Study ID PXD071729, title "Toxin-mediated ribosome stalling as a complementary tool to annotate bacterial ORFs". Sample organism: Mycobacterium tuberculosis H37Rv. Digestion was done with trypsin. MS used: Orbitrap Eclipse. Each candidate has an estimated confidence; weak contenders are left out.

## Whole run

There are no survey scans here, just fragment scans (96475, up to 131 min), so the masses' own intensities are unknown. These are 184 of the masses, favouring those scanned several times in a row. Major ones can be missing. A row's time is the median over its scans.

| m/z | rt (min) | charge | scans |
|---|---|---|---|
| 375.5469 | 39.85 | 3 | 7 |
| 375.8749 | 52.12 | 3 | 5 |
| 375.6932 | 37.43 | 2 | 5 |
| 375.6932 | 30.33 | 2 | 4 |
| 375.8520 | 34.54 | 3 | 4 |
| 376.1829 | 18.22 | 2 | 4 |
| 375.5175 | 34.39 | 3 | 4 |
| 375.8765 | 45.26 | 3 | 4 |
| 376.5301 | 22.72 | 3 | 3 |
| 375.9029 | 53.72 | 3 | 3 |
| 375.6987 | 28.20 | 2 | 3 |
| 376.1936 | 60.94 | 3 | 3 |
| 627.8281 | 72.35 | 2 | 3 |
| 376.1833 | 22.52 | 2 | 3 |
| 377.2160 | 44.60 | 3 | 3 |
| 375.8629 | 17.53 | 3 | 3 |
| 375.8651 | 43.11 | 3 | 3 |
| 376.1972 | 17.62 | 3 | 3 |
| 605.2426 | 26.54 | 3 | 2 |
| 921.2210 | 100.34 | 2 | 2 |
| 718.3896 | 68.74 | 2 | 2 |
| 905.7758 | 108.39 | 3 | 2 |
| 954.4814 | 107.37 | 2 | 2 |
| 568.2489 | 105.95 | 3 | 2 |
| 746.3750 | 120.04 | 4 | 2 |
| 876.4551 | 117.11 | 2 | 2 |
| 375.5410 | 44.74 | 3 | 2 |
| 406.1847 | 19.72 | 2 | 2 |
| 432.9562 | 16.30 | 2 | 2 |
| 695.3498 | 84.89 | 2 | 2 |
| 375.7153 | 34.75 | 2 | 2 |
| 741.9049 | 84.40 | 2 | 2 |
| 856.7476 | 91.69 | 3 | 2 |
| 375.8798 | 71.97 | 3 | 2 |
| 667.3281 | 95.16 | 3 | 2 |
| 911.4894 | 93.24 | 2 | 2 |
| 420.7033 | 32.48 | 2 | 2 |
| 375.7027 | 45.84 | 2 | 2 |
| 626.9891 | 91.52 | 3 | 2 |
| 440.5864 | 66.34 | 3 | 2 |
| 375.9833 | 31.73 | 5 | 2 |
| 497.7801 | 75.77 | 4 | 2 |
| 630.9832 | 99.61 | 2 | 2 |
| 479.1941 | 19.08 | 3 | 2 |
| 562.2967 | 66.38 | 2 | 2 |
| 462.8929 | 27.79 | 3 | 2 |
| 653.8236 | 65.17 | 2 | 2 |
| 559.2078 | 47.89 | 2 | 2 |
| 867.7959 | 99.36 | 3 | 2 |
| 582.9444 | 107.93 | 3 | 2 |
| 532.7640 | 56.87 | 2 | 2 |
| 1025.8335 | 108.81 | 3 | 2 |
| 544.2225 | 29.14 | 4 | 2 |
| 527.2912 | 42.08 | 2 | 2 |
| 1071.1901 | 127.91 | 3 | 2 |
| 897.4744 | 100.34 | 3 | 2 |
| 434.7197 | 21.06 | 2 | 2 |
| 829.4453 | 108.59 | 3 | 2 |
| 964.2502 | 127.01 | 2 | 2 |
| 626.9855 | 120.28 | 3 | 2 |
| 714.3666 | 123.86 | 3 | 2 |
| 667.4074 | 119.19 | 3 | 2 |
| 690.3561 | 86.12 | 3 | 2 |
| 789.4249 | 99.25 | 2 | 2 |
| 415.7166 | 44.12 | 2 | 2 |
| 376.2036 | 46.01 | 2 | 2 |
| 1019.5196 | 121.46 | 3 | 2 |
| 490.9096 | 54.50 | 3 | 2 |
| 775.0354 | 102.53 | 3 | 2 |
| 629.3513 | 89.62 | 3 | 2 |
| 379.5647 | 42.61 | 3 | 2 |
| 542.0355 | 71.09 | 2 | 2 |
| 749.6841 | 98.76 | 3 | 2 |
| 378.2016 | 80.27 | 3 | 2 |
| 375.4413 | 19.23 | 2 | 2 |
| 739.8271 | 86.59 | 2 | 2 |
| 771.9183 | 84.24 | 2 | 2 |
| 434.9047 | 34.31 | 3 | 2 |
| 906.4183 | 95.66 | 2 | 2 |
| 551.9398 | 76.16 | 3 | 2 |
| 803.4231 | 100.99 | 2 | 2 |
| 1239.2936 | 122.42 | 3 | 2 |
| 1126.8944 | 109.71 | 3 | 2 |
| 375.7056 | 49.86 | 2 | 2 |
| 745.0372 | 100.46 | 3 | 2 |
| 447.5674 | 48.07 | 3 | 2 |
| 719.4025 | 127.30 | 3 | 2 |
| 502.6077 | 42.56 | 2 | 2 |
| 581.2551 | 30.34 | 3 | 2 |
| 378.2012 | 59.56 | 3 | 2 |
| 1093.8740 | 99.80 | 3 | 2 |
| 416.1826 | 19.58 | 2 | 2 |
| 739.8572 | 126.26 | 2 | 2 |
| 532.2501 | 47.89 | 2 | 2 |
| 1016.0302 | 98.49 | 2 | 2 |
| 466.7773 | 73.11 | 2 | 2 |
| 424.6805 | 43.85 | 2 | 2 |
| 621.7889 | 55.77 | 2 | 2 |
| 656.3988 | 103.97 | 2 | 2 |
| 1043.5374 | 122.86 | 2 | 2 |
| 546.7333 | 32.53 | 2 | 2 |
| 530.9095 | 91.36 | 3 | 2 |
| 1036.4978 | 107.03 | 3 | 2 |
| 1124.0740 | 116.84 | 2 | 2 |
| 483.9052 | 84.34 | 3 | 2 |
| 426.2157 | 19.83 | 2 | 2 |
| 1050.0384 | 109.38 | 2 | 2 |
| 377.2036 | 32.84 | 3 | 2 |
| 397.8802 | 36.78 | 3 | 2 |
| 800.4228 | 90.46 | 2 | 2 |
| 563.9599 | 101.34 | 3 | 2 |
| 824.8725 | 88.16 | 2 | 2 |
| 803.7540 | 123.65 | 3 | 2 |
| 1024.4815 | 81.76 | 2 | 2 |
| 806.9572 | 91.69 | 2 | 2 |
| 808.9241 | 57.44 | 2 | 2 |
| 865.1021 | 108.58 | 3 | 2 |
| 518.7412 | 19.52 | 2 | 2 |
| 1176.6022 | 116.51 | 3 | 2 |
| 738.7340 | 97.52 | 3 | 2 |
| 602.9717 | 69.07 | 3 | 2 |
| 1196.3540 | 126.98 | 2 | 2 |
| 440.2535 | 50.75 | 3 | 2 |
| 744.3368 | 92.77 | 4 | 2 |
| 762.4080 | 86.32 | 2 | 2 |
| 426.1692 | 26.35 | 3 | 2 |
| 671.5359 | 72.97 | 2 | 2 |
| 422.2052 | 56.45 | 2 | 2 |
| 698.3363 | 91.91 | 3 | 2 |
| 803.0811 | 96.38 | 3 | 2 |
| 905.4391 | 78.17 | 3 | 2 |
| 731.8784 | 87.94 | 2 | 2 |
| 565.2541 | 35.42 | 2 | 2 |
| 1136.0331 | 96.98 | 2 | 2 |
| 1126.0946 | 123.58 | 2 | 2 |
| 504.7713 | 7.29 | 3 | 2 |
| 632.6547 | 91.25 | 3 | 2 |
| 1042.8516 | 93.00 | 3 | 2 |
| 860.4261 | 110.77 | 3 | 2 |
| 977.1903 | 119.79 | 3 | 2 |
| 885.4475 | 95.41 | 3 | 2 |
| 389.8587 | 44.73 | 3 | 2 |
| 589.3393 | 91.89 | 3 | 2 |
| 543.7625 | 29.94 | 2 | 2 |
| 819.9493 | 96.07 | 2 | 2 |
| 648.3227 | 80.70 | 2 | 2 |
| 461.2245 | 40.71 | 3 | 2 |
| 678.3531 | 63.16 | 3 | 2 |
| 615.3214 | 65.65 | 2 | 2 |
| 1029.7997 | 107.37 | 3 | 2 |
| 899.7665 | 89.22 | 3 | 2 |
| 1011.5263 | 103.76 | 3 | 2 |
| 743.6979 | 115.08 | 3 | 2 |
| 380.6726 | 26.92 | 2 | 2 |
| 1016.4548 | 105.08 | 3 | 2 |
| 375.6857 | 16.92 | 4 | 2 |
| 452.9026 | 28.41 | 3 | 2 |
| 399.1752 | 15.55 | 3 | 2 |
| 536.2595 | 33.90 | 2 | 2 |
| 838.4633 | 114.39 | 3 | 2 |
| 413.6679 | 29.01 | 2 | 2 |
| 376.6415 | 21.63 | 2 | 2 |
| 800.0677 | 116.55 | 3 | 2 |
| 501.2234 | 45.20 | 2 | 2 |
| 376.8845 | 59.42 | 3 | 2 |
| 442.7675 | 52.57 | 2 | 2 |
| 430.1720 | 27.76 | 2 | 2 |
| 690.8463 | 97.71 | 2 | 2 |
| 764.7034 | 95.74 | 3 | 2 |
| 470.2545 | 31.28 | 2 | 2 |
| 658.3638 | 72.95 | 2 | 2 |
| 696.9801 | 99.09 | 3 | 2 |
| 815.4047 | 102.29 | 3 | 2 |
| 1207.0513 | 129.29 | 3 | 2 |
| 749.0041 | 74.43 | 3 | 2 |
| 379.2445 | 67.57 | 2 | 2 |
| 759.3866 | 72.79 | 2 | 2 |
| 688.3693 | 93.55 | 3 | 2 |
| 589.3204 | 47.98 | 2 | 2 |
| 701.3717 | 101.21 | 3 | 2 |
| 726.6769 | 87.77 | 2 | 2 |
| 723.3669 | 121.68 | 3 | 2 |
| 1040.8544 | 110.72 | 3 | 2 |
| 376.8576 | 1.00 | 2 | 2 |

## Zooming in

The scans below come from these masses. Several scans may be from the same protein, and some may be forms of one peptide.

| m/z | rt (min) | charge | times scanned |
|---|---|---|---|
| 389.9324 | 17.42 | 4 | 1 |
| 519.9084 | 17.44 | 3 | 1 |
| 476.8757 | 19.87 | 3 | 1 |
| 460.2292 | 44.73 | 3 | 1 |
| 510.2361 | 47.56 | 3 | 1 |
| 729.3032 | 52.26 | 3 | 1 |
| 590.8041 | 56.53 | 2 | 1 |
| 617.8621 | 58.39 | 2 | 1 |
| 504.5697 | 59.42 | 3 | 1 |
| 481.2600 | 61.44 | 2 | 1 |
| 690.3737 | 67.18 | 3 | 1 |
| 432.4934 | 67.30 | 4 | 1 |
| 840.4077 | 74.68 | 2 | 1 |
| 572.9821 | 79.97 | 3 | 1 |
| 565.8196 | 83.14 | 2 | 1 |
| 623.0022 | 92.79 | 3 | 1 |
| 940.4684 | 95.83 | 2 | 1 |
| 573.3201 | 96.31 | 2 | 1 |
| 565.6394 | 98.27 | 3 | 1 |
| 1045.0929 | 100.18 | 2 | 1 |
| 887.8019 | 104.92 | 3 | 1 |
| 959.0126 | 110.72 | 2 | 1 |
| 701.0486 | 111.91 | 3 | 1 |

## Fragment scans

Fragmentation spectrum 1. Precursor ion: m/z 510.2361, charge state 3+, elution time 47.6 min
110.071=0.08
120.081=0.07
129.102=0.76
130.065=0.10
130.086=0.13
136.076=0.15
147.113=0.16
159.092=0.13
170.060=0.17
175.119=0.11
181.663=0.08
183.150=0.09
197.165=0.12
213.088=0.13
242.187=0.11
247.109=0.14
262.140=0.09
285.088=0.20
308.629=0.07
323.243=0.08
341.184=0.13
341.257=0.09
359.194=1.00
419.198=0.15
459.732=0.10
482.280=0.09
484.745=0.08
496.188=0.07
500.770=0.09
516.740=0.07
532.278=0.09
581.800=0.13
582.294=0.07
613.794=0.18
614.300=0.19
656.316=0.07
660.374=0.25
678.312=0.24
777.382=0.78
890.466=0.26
Assignment: WDPPHEVAM[+15.9949]TGSGK isolated at M+1
Estimated probability: 0.60
Lower-ranked matches: none in contention
Protein: Uncharacterized protein Rv1546 (Rv1546, P9WLU7), if the peptide is right
Ions assigned: 110.071 [Imm-H], 129.102 [y1-H2O], 130.086 [y1-NH3], 147.113 [y1], 159.092 [Imm-W], 484.745 [y10-CH4SO²⁺], 516.740 [y10²⁺], 581.800 [y12-CH4SO²⁺], 613.794 [y12²⁺], 614.300 [y12²⁺ 13C]

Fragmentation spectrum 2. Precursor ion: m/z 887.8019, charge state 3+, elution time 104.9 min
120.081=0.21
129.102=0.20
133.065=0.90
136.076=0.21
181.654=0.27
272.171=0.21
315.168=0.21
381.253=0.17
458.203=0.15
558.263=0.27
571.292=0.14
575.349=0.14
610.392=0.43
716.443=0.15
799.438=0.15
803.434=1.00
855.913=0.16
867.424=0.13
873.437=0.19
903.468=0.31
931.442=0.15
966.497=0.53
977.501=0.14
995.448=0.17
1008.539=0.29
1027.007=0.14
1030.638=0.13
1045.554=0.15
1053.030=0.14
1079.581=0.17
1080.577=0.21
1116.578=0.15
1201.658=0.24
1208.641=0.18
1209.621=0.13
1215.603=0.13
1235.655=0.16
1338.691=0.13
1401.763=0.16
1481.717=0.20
Assignment: TKAPIVPC[+57.0215]SIIGSEEIYPMLTDVK
Estimated probability: 0.90
Lower-ranked matches: none in contention
Protein: Uncharacterized protein Rv0502 (Rv0502, P9WKT1)
Ions assigned: 129.102 [y1-H2O], 136.076 [Imm-Y], 558.263 [int PMLTD], 571.292 [int PC[+57.0215]SII], 610.392 [b6], 803.434 [y7], 966.497 [y8], 1079.581 [y9], 1080.577 [y9 13C], 1481.717 [y13]

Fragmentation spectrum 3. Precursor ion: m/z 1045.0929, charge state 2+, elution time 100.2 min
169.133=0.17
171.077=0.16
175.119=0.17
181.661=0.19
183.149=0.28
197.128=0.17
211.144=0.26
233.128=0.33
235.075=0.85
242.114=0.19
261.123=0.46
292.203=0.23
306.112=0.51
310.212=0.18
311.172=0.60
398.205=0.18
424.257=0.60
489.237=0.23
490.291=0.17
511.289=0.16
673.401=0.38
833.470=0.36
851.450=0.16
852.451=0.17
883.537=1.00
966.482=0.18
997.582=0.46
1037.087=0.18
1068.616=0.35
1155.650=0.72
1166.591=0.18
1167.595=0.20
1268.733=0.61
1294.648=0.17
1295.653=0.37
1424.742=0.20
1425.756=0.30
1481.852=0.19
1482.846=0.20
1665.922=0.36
Assignment: LPVNPSGGVLSANPIGASGLIR
Estimated probability: 0.99
Lower-ranked matches: none in contention
Protein: Probable lipid carrier protein or keto acyl-CoA thiolase Ltp3 (ltp3, I6YGD8)
Ions assigned: 169.133 [int PV-CO], 175.119 [y1], 183.149 [a2], 197.128 [int PV], 211.144 [b2], 242.114 [int PSG], 292.203 [b3-H2O], 310.212 [b3], 311.172 [int PVN], 398.205 [int VNPS], 424.257 [b4], 511.289 [int PSGGVL], 673.401 [y7], 833.470 [y18²⁺], 883.537 [y9], 997.582 [y10], 1068.616 [y11], 1155.650 [y12], 1268.733 [y13], 1481.852 [y16], 1482.846 [y16 13C], 1665.922 [y18]
Likely also present: M[+15.9949]SAPYVEGASIDFVDTIEK, 2+, precursor 1044.49. Ions: 235.075 [b2], 306.112 [b3], 490.291 [y4], 851.450 [y7], 966.482 [y8], 1166.591 [y10], 1294.648 [y12]

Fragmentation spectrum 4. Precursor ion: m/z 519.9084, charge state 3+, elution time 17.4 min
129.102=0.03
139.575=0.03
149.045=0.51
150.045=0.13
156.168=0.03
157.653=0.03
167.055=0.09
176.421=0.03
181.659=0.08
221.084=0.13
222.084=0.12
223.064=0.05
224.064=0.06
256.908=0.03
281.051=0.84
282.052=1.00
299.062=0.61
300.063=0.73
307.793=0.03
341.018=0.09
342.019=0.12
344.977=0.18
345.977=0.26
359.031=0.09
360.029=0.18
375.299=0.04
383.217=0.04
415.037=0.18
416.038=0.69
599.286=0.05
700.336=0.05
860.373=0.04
Assignment: KAGHTMAC[+57.0215]TTDAHR isolated at M+1
Estimated probability: 0.85
Lower-ranked matches: none in contention
Protein: Uncharacterized protein Rv0502 (Rv0502, P9WKT1)
Ions assigned: 383.217 [y3], 599.286 [y5], 700.336 [y6], 860.373 [y7]

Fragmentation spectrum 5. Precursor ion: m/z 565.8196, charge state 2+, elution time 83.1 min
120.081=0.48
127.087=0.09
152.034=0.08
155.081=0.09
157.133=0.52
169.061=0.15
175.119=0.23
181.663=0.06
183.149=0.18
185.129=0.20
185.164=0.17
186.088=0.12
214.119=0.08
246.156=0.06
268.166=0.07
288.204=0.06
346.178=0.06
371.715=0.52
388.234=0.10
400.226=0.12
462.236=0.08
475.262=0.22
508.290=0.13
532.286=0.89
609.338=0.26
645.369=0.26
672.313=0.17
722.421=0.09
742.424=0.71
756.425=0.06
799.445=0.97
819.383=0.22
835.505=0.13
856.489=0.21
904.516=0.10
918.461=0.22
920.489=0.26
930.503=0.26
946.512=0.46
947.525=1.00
Assignment: ALFGPLGSAAAR
Estimated probability: 0.99
Lower-ranked matches: none in contention
Protein: Uncharacterized protein Rv1546 (Rv1546, P9WLU7)
Ions assigned: 120.081 [Imm-F], 127.087 [int GP-CO], 155.081 [int GP], 157.133 [a2], 175.119 [y1], 185.129 [b2], 214.119 [int AAA], 246.156 [y2], 268.166 [int GPL], 371.715 [y8²⁺], 388.234 [y4], 400.226 [y9²⁺], 475.262 [y5], 532.286 [y6], 645.369 [y7], 742.424 [y8], 799.445 [y9], 946.512 [y10]

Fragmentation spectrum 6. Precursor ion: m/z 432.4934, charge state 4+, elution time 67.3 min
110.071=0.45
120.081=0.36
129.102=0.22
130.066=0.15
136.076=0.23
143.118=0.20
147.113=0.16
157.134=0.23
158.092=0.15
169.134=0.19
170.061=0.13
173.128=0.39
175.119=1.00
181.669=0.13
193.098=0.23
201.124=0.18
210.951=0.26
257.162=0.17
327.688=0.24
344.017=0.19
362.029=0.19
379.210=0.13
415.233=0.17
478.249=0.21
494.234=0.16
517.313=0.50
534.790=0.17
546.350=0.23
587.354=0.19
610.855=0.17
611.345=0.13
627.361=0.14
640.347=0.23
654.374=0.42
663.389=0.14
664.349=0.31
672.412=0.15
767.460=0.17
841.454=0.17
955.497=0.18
Assignment: LAQGHPVAWIHGTALR
Estimated probability: 0.90
Lower-ranked matches: none in contention
Protein: Probable lipid carrier protein or keto acyl-CoA thiolase Ltp3 (ltp3, I6YGD8)
Ions assigned: 110.071 [Imm-H], 157.134 [a2], 158.092 [y1-NH3], 175.119 [y1], 327.688 [y6²⁺], 379.210 [b8-NH3²⁺], 517.313 [y5], 610.855 [y11²⁺], 654.374 [y6], 767.460 [y7]

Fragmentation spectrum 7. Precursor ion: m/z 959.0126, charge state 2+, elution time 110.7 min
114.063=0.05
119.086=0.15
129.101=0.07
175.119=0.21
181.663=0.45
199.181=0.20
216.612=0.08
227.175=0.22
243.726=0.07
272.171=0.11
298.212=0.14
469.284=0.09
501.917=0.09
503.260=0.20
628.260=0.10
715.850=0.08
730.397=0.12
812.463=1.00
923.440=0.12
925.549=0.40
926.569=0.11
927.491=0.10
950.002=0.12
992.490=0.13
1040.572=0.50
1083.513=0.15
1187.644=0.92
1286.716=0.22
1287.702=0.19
Assignment: LLAADM[+15.9949]VFDLPVIGEAAR
Estimated probability: 0.99
Lower-ranked matches: none in contention
Protein: Uncharacterized protein Rv0502 (Rv0502, P9WKT1)
Ions assigned: 175.119 [y1], 199.181 [a2], 227.175 [b2], 298.212 [b3], 503.260 [y5], 812.463 [y8], 925.549 [y9], 950.002 [parent-H2O²⁺], 1040.572 [y10], 1187.644 [y11], 1286.716 [y12]

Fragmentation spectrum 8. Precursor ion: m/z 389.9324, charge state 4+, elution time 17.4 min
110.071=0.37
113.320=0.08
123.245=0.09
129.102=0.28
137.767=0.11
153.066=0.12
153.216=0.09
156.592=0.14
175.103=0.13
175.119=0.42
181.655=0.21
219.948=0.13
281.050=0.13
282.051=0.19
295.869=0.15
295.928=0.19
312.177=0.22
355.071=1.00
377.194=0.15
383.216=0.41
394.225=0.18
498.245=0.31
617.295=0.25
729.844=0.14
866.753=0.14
Assignment: KAGHTMAC[+57.0215]TTDAHR
Estimated probability: 0.90
Lower-ranked matches: none in contention
Protein: Uncharacterized protein Rv0502 (Rv0502, P9WKT1)
Ions assigned: 110.071 [Imm-H], 156.592 [y2²⁺], 175.119 [y1], 312.177 [y2], 377.194 [b4-NH3], 383.216 [y3], 394.225 [b4], 498.245 [y4]

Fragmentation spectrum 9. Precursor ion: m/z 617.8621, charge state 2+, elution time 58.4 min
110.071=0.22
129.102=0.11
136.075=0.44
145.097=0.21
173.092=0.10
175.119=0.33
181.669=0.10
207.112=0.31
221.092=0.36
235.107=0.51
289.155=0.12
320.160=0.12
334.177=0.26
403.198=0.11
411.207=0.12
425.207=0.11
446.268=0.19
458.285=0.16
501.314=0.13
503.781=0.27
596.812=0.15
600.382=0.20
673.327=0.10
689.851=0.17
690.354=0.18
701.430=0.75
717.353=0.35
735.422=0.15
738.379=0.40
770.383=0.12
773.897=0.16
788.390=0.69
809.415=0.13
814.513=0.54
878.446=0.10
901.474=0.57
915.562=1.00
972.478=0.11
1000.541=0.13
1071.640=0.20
Assignment: YGVTLTVRPTK
Estimated probability: 0.99
Lower-ranked matches: none in contention
Protein: Uncharacterized protein Rv1546 (Rv1546, P9WLU7)
Ions assigned: 129.102 [y1-H2O], 136.075 [Imm-Y], 221.092 [b2], 320.160 [b3], 403.198 [b4-H2O], 458.285 [y8²⁺], 501.314 [y4], 600.382 [y5], 701.430 [y6], 814.513 [y7], 915.562 [y8]
Likely also present: YAVLATPSAADR, 2+, precursor 617.83. Ions: 175.119 [y1], 235.107 [b2], 334.177 [b3], 717.353 [y7], 788.390 [y8], 901.474 [y9], 1000.541 [y10]

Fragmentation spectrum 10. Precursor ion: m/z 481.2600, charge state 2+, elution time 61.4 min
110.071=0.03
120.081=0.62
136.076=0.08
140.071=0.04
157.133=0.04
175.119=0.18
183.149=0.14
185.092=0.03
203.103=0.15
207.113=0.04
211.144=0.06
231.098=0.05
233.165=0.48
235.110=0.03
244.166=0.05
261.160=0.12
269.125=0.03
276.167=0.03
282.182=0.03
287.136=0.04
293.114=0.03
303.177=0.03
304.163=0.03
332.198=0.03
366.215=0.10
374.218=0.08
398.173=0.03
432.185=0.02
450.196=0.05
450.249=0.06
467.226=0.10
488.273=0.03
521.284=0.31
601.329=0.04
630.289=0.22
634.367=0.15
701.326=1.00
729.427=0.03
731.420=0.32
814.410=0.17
Assignment: TEPLAFAGR
Estimated probability: 0.99
Lower-ranked matches: none in contention
Protein: Probable lipid carrier protein or keto acyl-CoA thiolase Ltp3 (ltp3, I6YGD8)
Ions assigned: 120.081 [Imm-F], 175.119 [y1], 203.103 [a2], 231.098 [b2], 282.182 [int PLA], 303.177 [y3], 332.198 [int LAF], 366.215 [y7²⁺], 450.249 [y4], 521.284 [y5], 634.367 [y6], 731.420 [y7]

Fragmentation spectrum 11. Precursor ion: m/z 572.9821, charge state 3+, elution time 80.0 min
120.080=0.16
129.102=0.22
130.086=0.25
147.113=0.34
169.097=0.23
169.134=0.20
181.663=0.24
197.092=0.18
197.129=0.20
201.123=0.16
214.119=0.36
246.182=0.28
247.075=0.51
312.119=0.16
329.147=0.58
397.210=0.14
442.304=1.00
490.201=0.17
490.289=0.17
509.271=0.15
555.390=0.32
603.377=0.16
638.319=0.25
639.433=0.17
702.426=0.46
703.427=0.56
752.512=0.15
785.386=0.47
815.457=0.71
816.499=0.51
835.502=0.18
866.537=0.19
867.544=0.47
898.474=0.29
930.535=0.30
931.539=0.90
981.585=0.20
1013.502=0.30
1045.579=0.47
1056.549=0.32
Assignment: NPLAHLQQPDITLEK
Estimated probability: 0.90
Lower-ranked matches: none in contention
Protein: Probable lipid carrier protein or keto acyl-CoA thiolase Ltp3 (ltp3, I6YGD8)
Ions assigned: 129.102 [y1-H2O], 130.086 [y1-NH3], 147.113 [y1], 490.289 [y4], 603.377 [y5], 815.457 [y7]
Likely also present: VNDLM[+15.9949]LPVVK, 2+, precursor 572.33. Ions: 214.119 [b2], 246.182 [y2], 329.147 [b3], 442.304 [y4], 555.390 [y5], 702.426 [y6], 898.474 [b8], 930.535 [y8]

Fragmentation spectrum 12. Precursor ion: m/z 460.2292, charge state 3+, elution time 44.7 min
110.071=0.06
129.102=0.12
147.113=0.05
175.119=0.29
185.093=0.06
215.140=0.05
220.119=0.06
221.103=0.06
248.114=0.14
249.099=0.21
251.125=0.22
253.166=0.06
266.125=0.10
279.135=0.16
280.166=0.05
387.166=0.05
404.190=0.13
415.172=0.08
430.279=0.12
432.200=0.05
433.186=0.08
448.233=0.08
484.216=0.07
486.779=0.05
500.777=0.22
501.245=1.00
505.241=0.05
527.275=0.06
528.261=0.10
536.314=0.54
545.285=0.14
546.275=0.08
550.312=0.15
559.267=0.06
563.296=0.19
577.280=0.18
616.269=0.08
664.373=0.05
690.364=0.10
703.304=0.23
Assignment: QHPSLLSDPNDR
Estimated probability: 0.99
Lower-ranked matches: none in contention
Protein: Uncharacterized protein Rv0502 (Rv0502, P9WKT1)
Ions assigned: 110.071 [Imm-H], 175.119 [y1], 185.093 [int PS], 248.114 [b2-H2O], 249.099 [b2-NH3], 251.125 [y4²⁺], 266.125 [b2], 387.166 [y3-NH3], 404.190 [y3], 432.200 [b4-H2O], 433.186 [b4-NH3], 484.216 [y4-NH3], 501.245 [y4], 545.285 [b5-H2O], 546.275 [b5-NH3], 563.296 [b5], 616.269 [y5], 703.304 [y6]

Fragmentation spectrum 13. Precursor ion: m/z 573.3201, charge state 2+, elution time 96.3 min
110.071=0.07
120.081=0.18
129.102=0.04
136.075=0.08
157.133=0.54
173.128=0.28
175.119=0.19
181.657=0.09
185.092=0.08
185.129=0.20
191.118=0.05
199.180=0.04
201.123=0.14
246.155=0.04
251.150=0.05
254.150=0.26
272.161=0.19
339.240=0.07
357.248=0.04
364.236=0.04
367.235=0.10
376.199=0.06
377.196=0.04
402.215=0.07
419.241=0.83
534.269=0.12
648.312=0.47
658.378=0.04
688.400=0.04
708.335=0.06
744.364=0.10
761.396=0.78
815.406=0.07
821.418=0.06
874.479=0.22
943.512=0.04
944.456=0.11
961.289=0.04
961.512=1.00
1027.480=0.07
Assignment: ALSILNDPFR
Estimated probability: 0.99
Lower-ranked matches: none in contention
Protein: Possible lipoprotein peptidase LpqM (lpqM, P96265)
Ions assigned: 120.081 [Imm-F], 157.133 [a2], 173.128 [int LS-CO], 175.119 [y1], 185.129 [b2], 201.123 [int LS], 254.150 [b3-H2O], 272.161 [b3], 367.235 [b4-H2O], 402.215 [y3-NH3], 419.241 [y3], 534.269 [y4], 648.312 [y5], 744.364 [y6-NH3], 761.396 [y6], 874.479 [y7], 961.512 [y8]

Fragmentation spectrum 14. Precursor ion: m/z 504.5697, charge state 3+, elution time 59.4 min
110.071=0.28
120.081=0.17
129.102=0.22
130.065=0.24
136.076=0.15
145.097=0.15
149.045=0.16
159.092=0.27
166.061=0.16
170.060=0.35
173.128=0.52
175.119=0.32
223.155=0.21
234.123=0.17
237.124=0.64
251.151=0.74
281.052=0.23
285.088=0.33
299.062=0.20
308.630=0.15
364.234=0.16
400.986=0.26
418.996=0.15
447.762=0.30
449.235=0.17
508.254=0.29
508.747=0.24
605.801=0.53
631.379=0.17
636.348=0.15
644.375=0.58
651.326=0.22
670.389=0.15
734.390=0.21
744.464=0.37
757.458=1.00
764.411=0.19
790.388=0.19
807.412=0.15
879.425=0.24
Assignment: WDPPHEVAMTGSGK
Estimated probability: 0.90
Lower-ranked matches: none in contention
Protein: Uncharacterized protein Rv1546 (Rv1546, P9WLU7)
Ions assigned: 110.071 [Imm-H], 129.102 [y1-H2O], 159.092 [Imm-W], 449.235 [y5], 508.747 [y10²⁺], 605.801 [y12²⁺], 651.326 [y7], 879.425 [y9]

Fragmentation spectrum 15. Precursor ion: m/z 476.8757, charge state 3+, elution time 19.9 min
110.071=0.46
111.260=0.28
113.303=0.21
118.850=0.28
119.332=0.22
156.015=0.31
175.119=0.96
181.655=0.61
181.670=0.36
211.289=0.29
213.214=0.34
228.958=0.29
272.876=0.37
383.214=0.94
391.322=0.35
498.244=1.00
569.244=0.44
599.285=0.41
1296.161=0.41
Relative to scan 8, this peptide measures about 128.10 Da lighter. The peaks in common include scan 8's y1, y3 and y4.
Assignment: AGHTMAC[+57.0215]TTDAHR
Estimated probability: 0.90
Lower-ranked matches: none in contention
Protein: Uncharacterized protein Rv0502 (Rv0502, P9WKT1)
Ions assigned: 110.071 [Imm-H], 175.119 [y1], 383.214 [y3], 498.244 [y4], 569.244 [b6], 599.285 [y5]

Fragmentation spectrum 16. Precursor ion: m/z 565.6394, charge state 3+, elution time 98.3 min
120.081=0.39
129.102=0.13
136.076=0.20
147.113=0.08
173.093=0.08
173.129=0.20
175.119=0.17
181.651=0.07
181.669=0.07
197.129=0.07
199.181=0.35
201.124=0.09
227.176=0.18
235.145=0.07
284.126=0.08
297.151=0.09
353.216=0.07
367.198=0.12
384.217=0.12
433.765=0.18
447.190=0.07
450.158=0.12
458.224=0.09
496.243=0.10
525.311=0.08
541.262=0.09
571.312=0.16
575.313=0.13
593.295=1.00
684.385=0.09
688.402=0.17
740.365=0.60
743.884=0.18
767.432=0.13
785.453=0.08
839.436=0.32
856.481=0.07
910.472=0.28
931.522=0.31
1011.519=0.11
Assignment: LLASGELTAVFPEGYK
Estimated probability: 0.99
Lower-ranked matches: none in contention
Protein: Uncharacterized protein Rv0502 (Rv0502, P9WKT1)
Ions assigned: 120.081 [Imm-F], 129.102 [y1-H2O], 136.076 [Imm-Y], 147.113 [y1], 173.093 [int TA], 199.181 [a2], 227.176 [b2], 284.126 [int PEG], 297.151 [y5²⁺], 367.198 [y3], 447.190 [int PEGY], 496.243 [y4], 571.312 [b6], 593.295 [y5], 740.365 [y6], 767.432 [b8-H2O], 785.453 [b8], 839.436 [y7], 856.481 [b9], 910.472 [y8], 1011.519 [y9]

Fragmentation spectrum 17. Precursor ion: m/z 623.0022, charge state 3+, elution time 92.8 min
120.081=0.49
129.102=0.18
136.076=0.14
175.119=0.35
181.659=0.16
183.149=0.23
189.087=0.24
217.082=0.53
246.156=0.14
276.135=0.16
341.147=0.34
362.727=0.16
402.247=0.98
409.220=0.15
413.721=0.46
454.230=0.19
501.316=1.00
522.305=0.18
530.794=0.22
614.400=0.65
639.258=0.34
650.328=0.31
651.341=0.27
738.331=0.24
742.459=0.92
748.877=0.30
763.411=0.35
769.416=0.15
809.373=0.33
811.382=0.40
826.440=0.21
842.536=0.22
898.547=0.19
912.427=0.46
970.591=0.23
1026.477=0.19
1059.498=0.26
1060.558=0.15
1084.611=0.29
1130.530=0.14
Assignment: SELPDQLGEGVQIVGVAR
Estimated probability: 0.99
Lower-ranked matches: none in contention
Protein: Uncharacterized protein Rv1546 (Rv1546, P9WLU7)
Ions assigned: 175.119 [y1], 189.087 [a2], 217.082 [b2], 246.156 [y2], 341.147 [int PDQ], 402.247 [y4], 454.230 [int LPDQ], 501.316 [y5], 614.400 [y6], 742.459 [y7], 769.416 [y15²⁺], 898.547 [y9], 1026.477 [b10], 1084.611 [y11]

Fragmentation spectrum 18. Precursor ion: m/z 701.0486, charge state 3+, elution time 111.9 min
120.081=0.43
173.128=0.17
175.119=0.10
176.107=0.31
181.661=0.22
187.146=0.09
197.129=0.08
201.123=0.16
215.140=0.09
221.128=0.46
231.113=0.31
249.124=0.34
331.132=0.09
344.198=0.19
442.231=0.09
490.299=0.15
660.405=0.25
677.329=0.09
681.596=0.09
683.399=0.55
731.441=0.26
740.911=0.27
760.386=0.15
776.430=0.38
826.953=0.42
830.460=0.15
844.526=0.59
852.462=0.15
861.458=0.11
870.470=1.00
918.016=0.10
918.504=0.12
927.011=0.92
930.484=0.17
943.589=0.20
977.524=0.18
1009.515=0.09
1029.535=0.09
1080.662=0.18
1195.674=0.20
Assignment: FTLSTADGLDHVLAGIITTR
Estimated probability: 0.99
Lower-ranked matches: none in contention
Protein: Possible lipoprotein peptidase LpqM (lpqM, P96265)
Ions assigned: 120.081 [Imm-F], 173.128 [int LS-CO], 175.119 [y1], 187.146 [int TL-CO], 197.129 [int TL-H2O], 201.123 [int LS], 215.140 [int TL], 221.128 [a2], 231.113 [b2-H2O], 249.124 [b2], 344.198 [b3-H2O], 490.299 [y4], 660.405 [y6], 683.399 [y13²⁺], 731.441 [y7], 740.911 [y14²⁺], 776.430 [y15²⁺], 826.953 [y16²⁺], 844.526 [y8], 861.458 [y17-H2O²⁺], 870.470 [y17²⁺], 918.504 [y18-NH3²⁺], 927.011 [y18²⁺], 943.589 [y9], 1080.662 [y10], 1195.674 [y11]

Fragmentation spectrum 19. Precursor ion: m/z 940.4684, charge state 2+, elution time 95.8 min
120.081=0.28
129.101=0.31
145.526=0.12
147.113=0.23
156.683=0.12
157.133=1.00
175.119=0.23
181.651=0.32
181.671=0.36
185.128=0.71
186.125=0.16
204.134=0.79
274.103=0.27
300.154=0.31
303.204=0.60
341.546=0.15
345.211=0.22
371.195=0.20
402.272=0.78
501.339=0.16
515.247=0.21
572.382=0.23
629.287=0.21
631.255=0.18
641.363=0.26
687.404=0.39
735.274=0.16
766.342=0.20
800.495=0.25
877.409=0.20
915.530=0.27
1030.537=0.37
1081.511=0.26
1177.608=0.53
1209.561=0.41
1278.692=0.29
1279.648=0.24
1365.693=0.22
Assignment: ALADSGSTFDDIDAVVVGK
Estimated probability: 0.99
Lower-ranked matches: none in contention
Protein: Probable lipid carrier protein or keto acyl-CoA thiolase Ltp3 (ltp3, I6YGD8)
Ions assigned: 120.081 [Imm-F], 129.101 [y1-H2O], 147.113 [y1], 157.133 [a2], 185.128 [b2], 186.125 [y2-H2O], 204.134 [y2], 274.103 [int ADS], 300.154 [int LAD], 303.204 [y3], 371.195 [b4], 402.272 [y4], 501.339 [y5], 515.247 [b6], 572.382 [y6], 687.404 [y7], 800.495 [y8], 915.530 [y9], 1030.537 [y10], 1177.608 [y11], 1365.693 [y13]

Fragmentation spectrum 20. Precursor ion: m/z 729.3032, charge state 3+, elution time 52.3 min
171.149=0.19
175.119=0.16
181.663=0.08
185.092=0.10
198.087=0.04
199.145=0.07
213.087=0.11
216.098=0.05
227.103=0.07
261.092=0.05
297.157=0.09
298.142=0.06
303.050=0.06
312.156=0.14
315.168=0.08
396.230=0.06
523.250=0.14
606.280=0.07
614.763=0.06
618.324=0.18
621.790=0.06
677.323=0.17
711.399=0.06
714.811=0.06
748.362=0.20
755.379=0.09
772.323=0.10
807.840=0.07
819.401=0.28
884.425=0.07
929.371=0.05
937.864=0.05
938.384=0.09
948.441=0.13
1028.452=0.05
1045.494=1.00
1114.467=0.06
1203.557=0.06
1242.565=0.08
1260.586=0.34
Assignment: DPVMEADAENDDEHGSALDR
Estimated probability: 0.99
Lower-ranked matches: none in contention
Protein: Possible lipoprotein peptidase LpqM (lpqM, P96265)
Ions assigned: 175.119 [y1], 185.092 [a2], 198.087 [int GSA-H2O], 213.087 [b2], 216.098 [int GSA], 312.156 [b3], 614.763 [y11²⁺], 618.324 [y6], 714.811 [y13²⁺], 755.379 [y7], 772.323 [y14²⁺], 807.840 [y15²⁺], 884.425 [y8], 929.371 [y17-NH3²⁺], 937.864 [y17²⁺], 1114.467 [y10]

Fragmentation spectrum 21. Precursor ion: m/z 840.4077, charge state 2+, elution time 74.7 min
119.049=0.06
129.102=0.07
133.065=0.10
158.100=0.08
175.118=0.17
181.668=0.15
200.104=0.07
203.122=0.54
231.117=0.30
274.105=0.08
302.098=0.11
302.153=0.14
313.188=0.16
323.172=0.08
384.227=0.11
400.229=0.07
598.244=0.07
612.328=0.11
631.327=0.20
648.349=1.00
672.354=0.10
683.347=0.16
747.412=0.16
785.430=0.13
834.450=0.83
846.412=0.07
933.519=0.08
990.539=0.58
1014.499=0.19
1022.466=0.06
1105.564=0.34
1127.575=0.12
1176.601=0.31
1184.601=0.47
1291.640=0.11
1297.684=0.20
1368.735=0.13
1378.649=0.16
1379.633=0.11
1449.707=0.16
Assignment: MVASDADGVSVPAGFTR
Estimated probability: 0.99
Lower-ranked matches: none in contention
Protein: Possible lipoprotein peptidase LpqM (lpqM, P96265)
Ions assigned: 175.118 [y1], 203.122 [a2], 231.117 [b2], 274.105 [int ASD], 302.098 [int DAD], 302.153 [b3], 631.327 [y6-NH3], 648.349 [y6], 747.412 [y7], 834.450 [y8], 933.519 [y9], 990.539 [y10], 1105.564 [y11], 1176.601 [y12], 1291.640 [y13], 1378.649 [y14], 1449.707 [y15]
Likely also present: LAQALGINDLGNTPQR, 2+, precursor 840.96. Ions: 313.188 [b3], 384.227 [b4], 400.229 [y3], 785.430 [y7], 1014.499 [y9], 1184.601 [y11], 1297.684 [y12], 1368.735 [y13]

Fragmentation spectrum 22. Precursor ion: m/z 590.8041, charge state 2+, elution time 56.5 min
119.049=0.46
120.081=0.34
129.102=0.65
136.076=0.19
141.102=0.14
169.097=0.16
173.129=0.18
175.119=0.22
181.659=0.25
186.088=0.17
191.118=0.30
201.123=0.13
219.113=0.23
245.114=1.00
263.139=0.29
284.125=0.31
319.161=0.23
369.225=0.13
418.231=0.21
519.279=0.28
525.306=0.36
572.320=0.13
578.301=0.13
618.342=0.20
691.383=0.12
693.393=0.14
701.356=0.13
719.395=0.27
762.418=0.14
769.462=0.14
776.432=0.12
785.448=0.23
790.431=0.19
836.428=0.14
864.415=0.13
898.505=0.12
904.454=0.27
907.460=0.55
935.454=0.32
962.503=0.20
Assignment: FAEAAIQVM[+15.9949]GK
Estimated probability: 0.90
Lower-ranked matches: none in contention
Protein: Probable lipid carrier protein or keto acyl-CoA thiolase Ltp3 (ltp3, I6YGD8)
Ions assigned: 120.081 [Imm-F], 129.102 [y1-H2O], 191.118 [a2], 219.113 [b2], 578.301 [y5], 691.383 [y6], 762.418 [y7], 769.462 [y8-CH4SO], 898.505 [y9-CH4SO], 962.503 [y9]

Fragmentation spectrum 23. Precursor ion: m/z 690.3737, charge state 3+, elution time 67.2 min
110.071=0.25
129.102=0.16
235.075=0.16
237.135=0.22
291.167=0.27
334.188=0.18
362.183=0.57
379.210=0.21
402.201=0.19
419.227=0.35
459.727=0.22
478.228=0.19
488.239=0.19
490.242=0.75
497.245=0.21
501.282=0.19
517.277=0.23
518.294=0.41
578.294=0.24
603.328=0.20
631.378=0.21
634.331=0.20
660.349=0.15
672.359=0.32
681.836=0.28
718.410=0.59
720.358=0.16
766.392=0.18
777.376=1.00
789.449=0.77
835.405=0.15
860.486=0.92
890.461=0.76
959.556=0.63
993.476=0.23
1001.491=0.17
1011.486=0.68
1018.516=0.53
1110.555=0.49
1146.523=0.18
Assignment: VHTAGSVGGSTGVVAASLVQSGK
Estimated probability: 0.99
Lower-ranked matches: none in contention
Protein: Probable lipid carrier protein or keto acyl-CoA thiolase Ltp3 (ltp3, I6YGD8)
Ions assigned: 110.071 [Imm-H], 129.102 [y1-H2O], 237.135 [b2], 291.167 [y3], 402.201 [y4-NH3], 419.227 [y4], 497.245 [b12-H2O²⁺], 518.294 [y5], 631.378 [y6], 634.331 [b7-H2O], 672.359 [y15-NH3²⁺], 718.410 [y7], 766.392 [b9], 789.449 [y8], 835.405 [b10-H2O], 860.486 [y9], 959.556 [y10], 993.476 [b12-H2O], 1011.486 [b12], 1110.555 [b13]

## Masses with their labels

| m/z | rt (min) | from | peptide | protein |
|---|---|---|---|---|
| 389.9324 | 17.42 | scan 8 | KAGHTMAC[+57.0215]TTDAHR | Rv0502 |
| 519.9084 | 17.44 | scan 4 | KAGHTMAC[+57.0215]TTDAHR isolated at M+1 | Rv0502 |
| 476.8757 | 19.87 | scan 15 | AGHTMAC[+57.0215]TTDAHR | Rv0502 |
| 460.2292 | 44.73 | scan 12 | QHPSLLSDPNDR | Rv0502 |
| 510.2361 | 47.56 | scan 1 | WDPPHEVAM[+15.9949]TGSGK isolated at M+1 (uncertain) | Rv1546, if the peptide is right |
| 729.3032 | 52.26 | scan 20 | DPVMEADAENDDEHGSALDR | lpqM |
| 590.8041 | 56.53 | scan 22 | FAEAAIQVM[+15.9949]GK | ltp3 |
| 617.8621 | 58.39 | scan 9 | YGVTLTVRPTK | Rv1546 |
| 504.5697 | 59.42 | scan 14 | WDPPHEVAMTGSGK | Rv1546 |
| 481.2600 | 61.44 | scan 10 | TEPLAFAGR | ltp3 |
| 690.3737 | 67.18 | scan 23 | VHTAGSVGGSTGVVAASLVQSGK | ltp3 |
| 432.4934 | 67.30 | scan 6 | LAQGHPVAWIHGTALR | ltp3 |
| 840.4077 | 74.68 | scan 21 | MVASDADGVSVPAGFTR | lpqM |
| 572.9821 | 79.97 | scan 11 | NPLAHLQQPDITLEK | ltp3 |
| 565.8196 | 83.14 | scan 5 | ALFGPLGSAAAR | Rv1546 |
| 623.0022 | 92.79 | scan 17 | SELPDQLGEGVQIVGVAR | Rv1546 |
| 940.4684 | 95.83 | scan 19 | ALADSGSTFDDIDAVVVGK | ltp3 |
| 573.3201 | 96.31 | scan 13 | ALSILNDPFR | lpqM |
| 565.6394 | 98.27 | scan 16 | LLASGELTAVFPEGYK | Rv0502 |
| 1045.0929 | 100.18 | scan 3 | LPVNPSGGVLSANPIGASGLIR | ltp3 |
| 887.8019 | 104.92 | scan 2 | TKAPIVPC[+57.0215]SIIGSEEIYPMLTDVK | Rv0502 |
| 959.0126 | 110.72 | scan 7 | LLAADM[+15.9949]VFDLPVIGEAAR | Rv0502 |
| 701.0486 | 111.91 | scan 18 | FTLSTADGLDHVLAGIITTR | lpqM |

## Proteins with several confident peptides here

- Scans 2, 4, 7, 8, 12, 15 and 16: 6 peptides of Uncharacterized protein Rv0502 (Rv0502, P9WKT1). These scans cover residues 36-47, 177-224 and 251-274 of its 358 residues.
- Scans 3, 6, 10, 11, 19, 22 and 23: 7 peptides of Probable lipid carrier protein or keto acyl-CoA thiolase Ltp3 (ltp3, I6YGD8). These scans cover residues 36-54, 83-105, 176-190, 228-252 and 323-355 of its 394 residues.
- Scans 5, 9, 14 and 17: 4 peptides of Uncharacterized protein Rv1546 (Rv1546, P9WLU7). These scans cover residues 39-56, 71-84, 89-99 and 114-125 of its 143 residues. Scan 1 may belong here too.
- Scans 13, 18, 20 and 21: 4 peptides of Possible lipoprotein peptidase LpqM (lpqM, P96265). These scans cover residues 47-56, 225-264 and 461-477 of its 498 residues.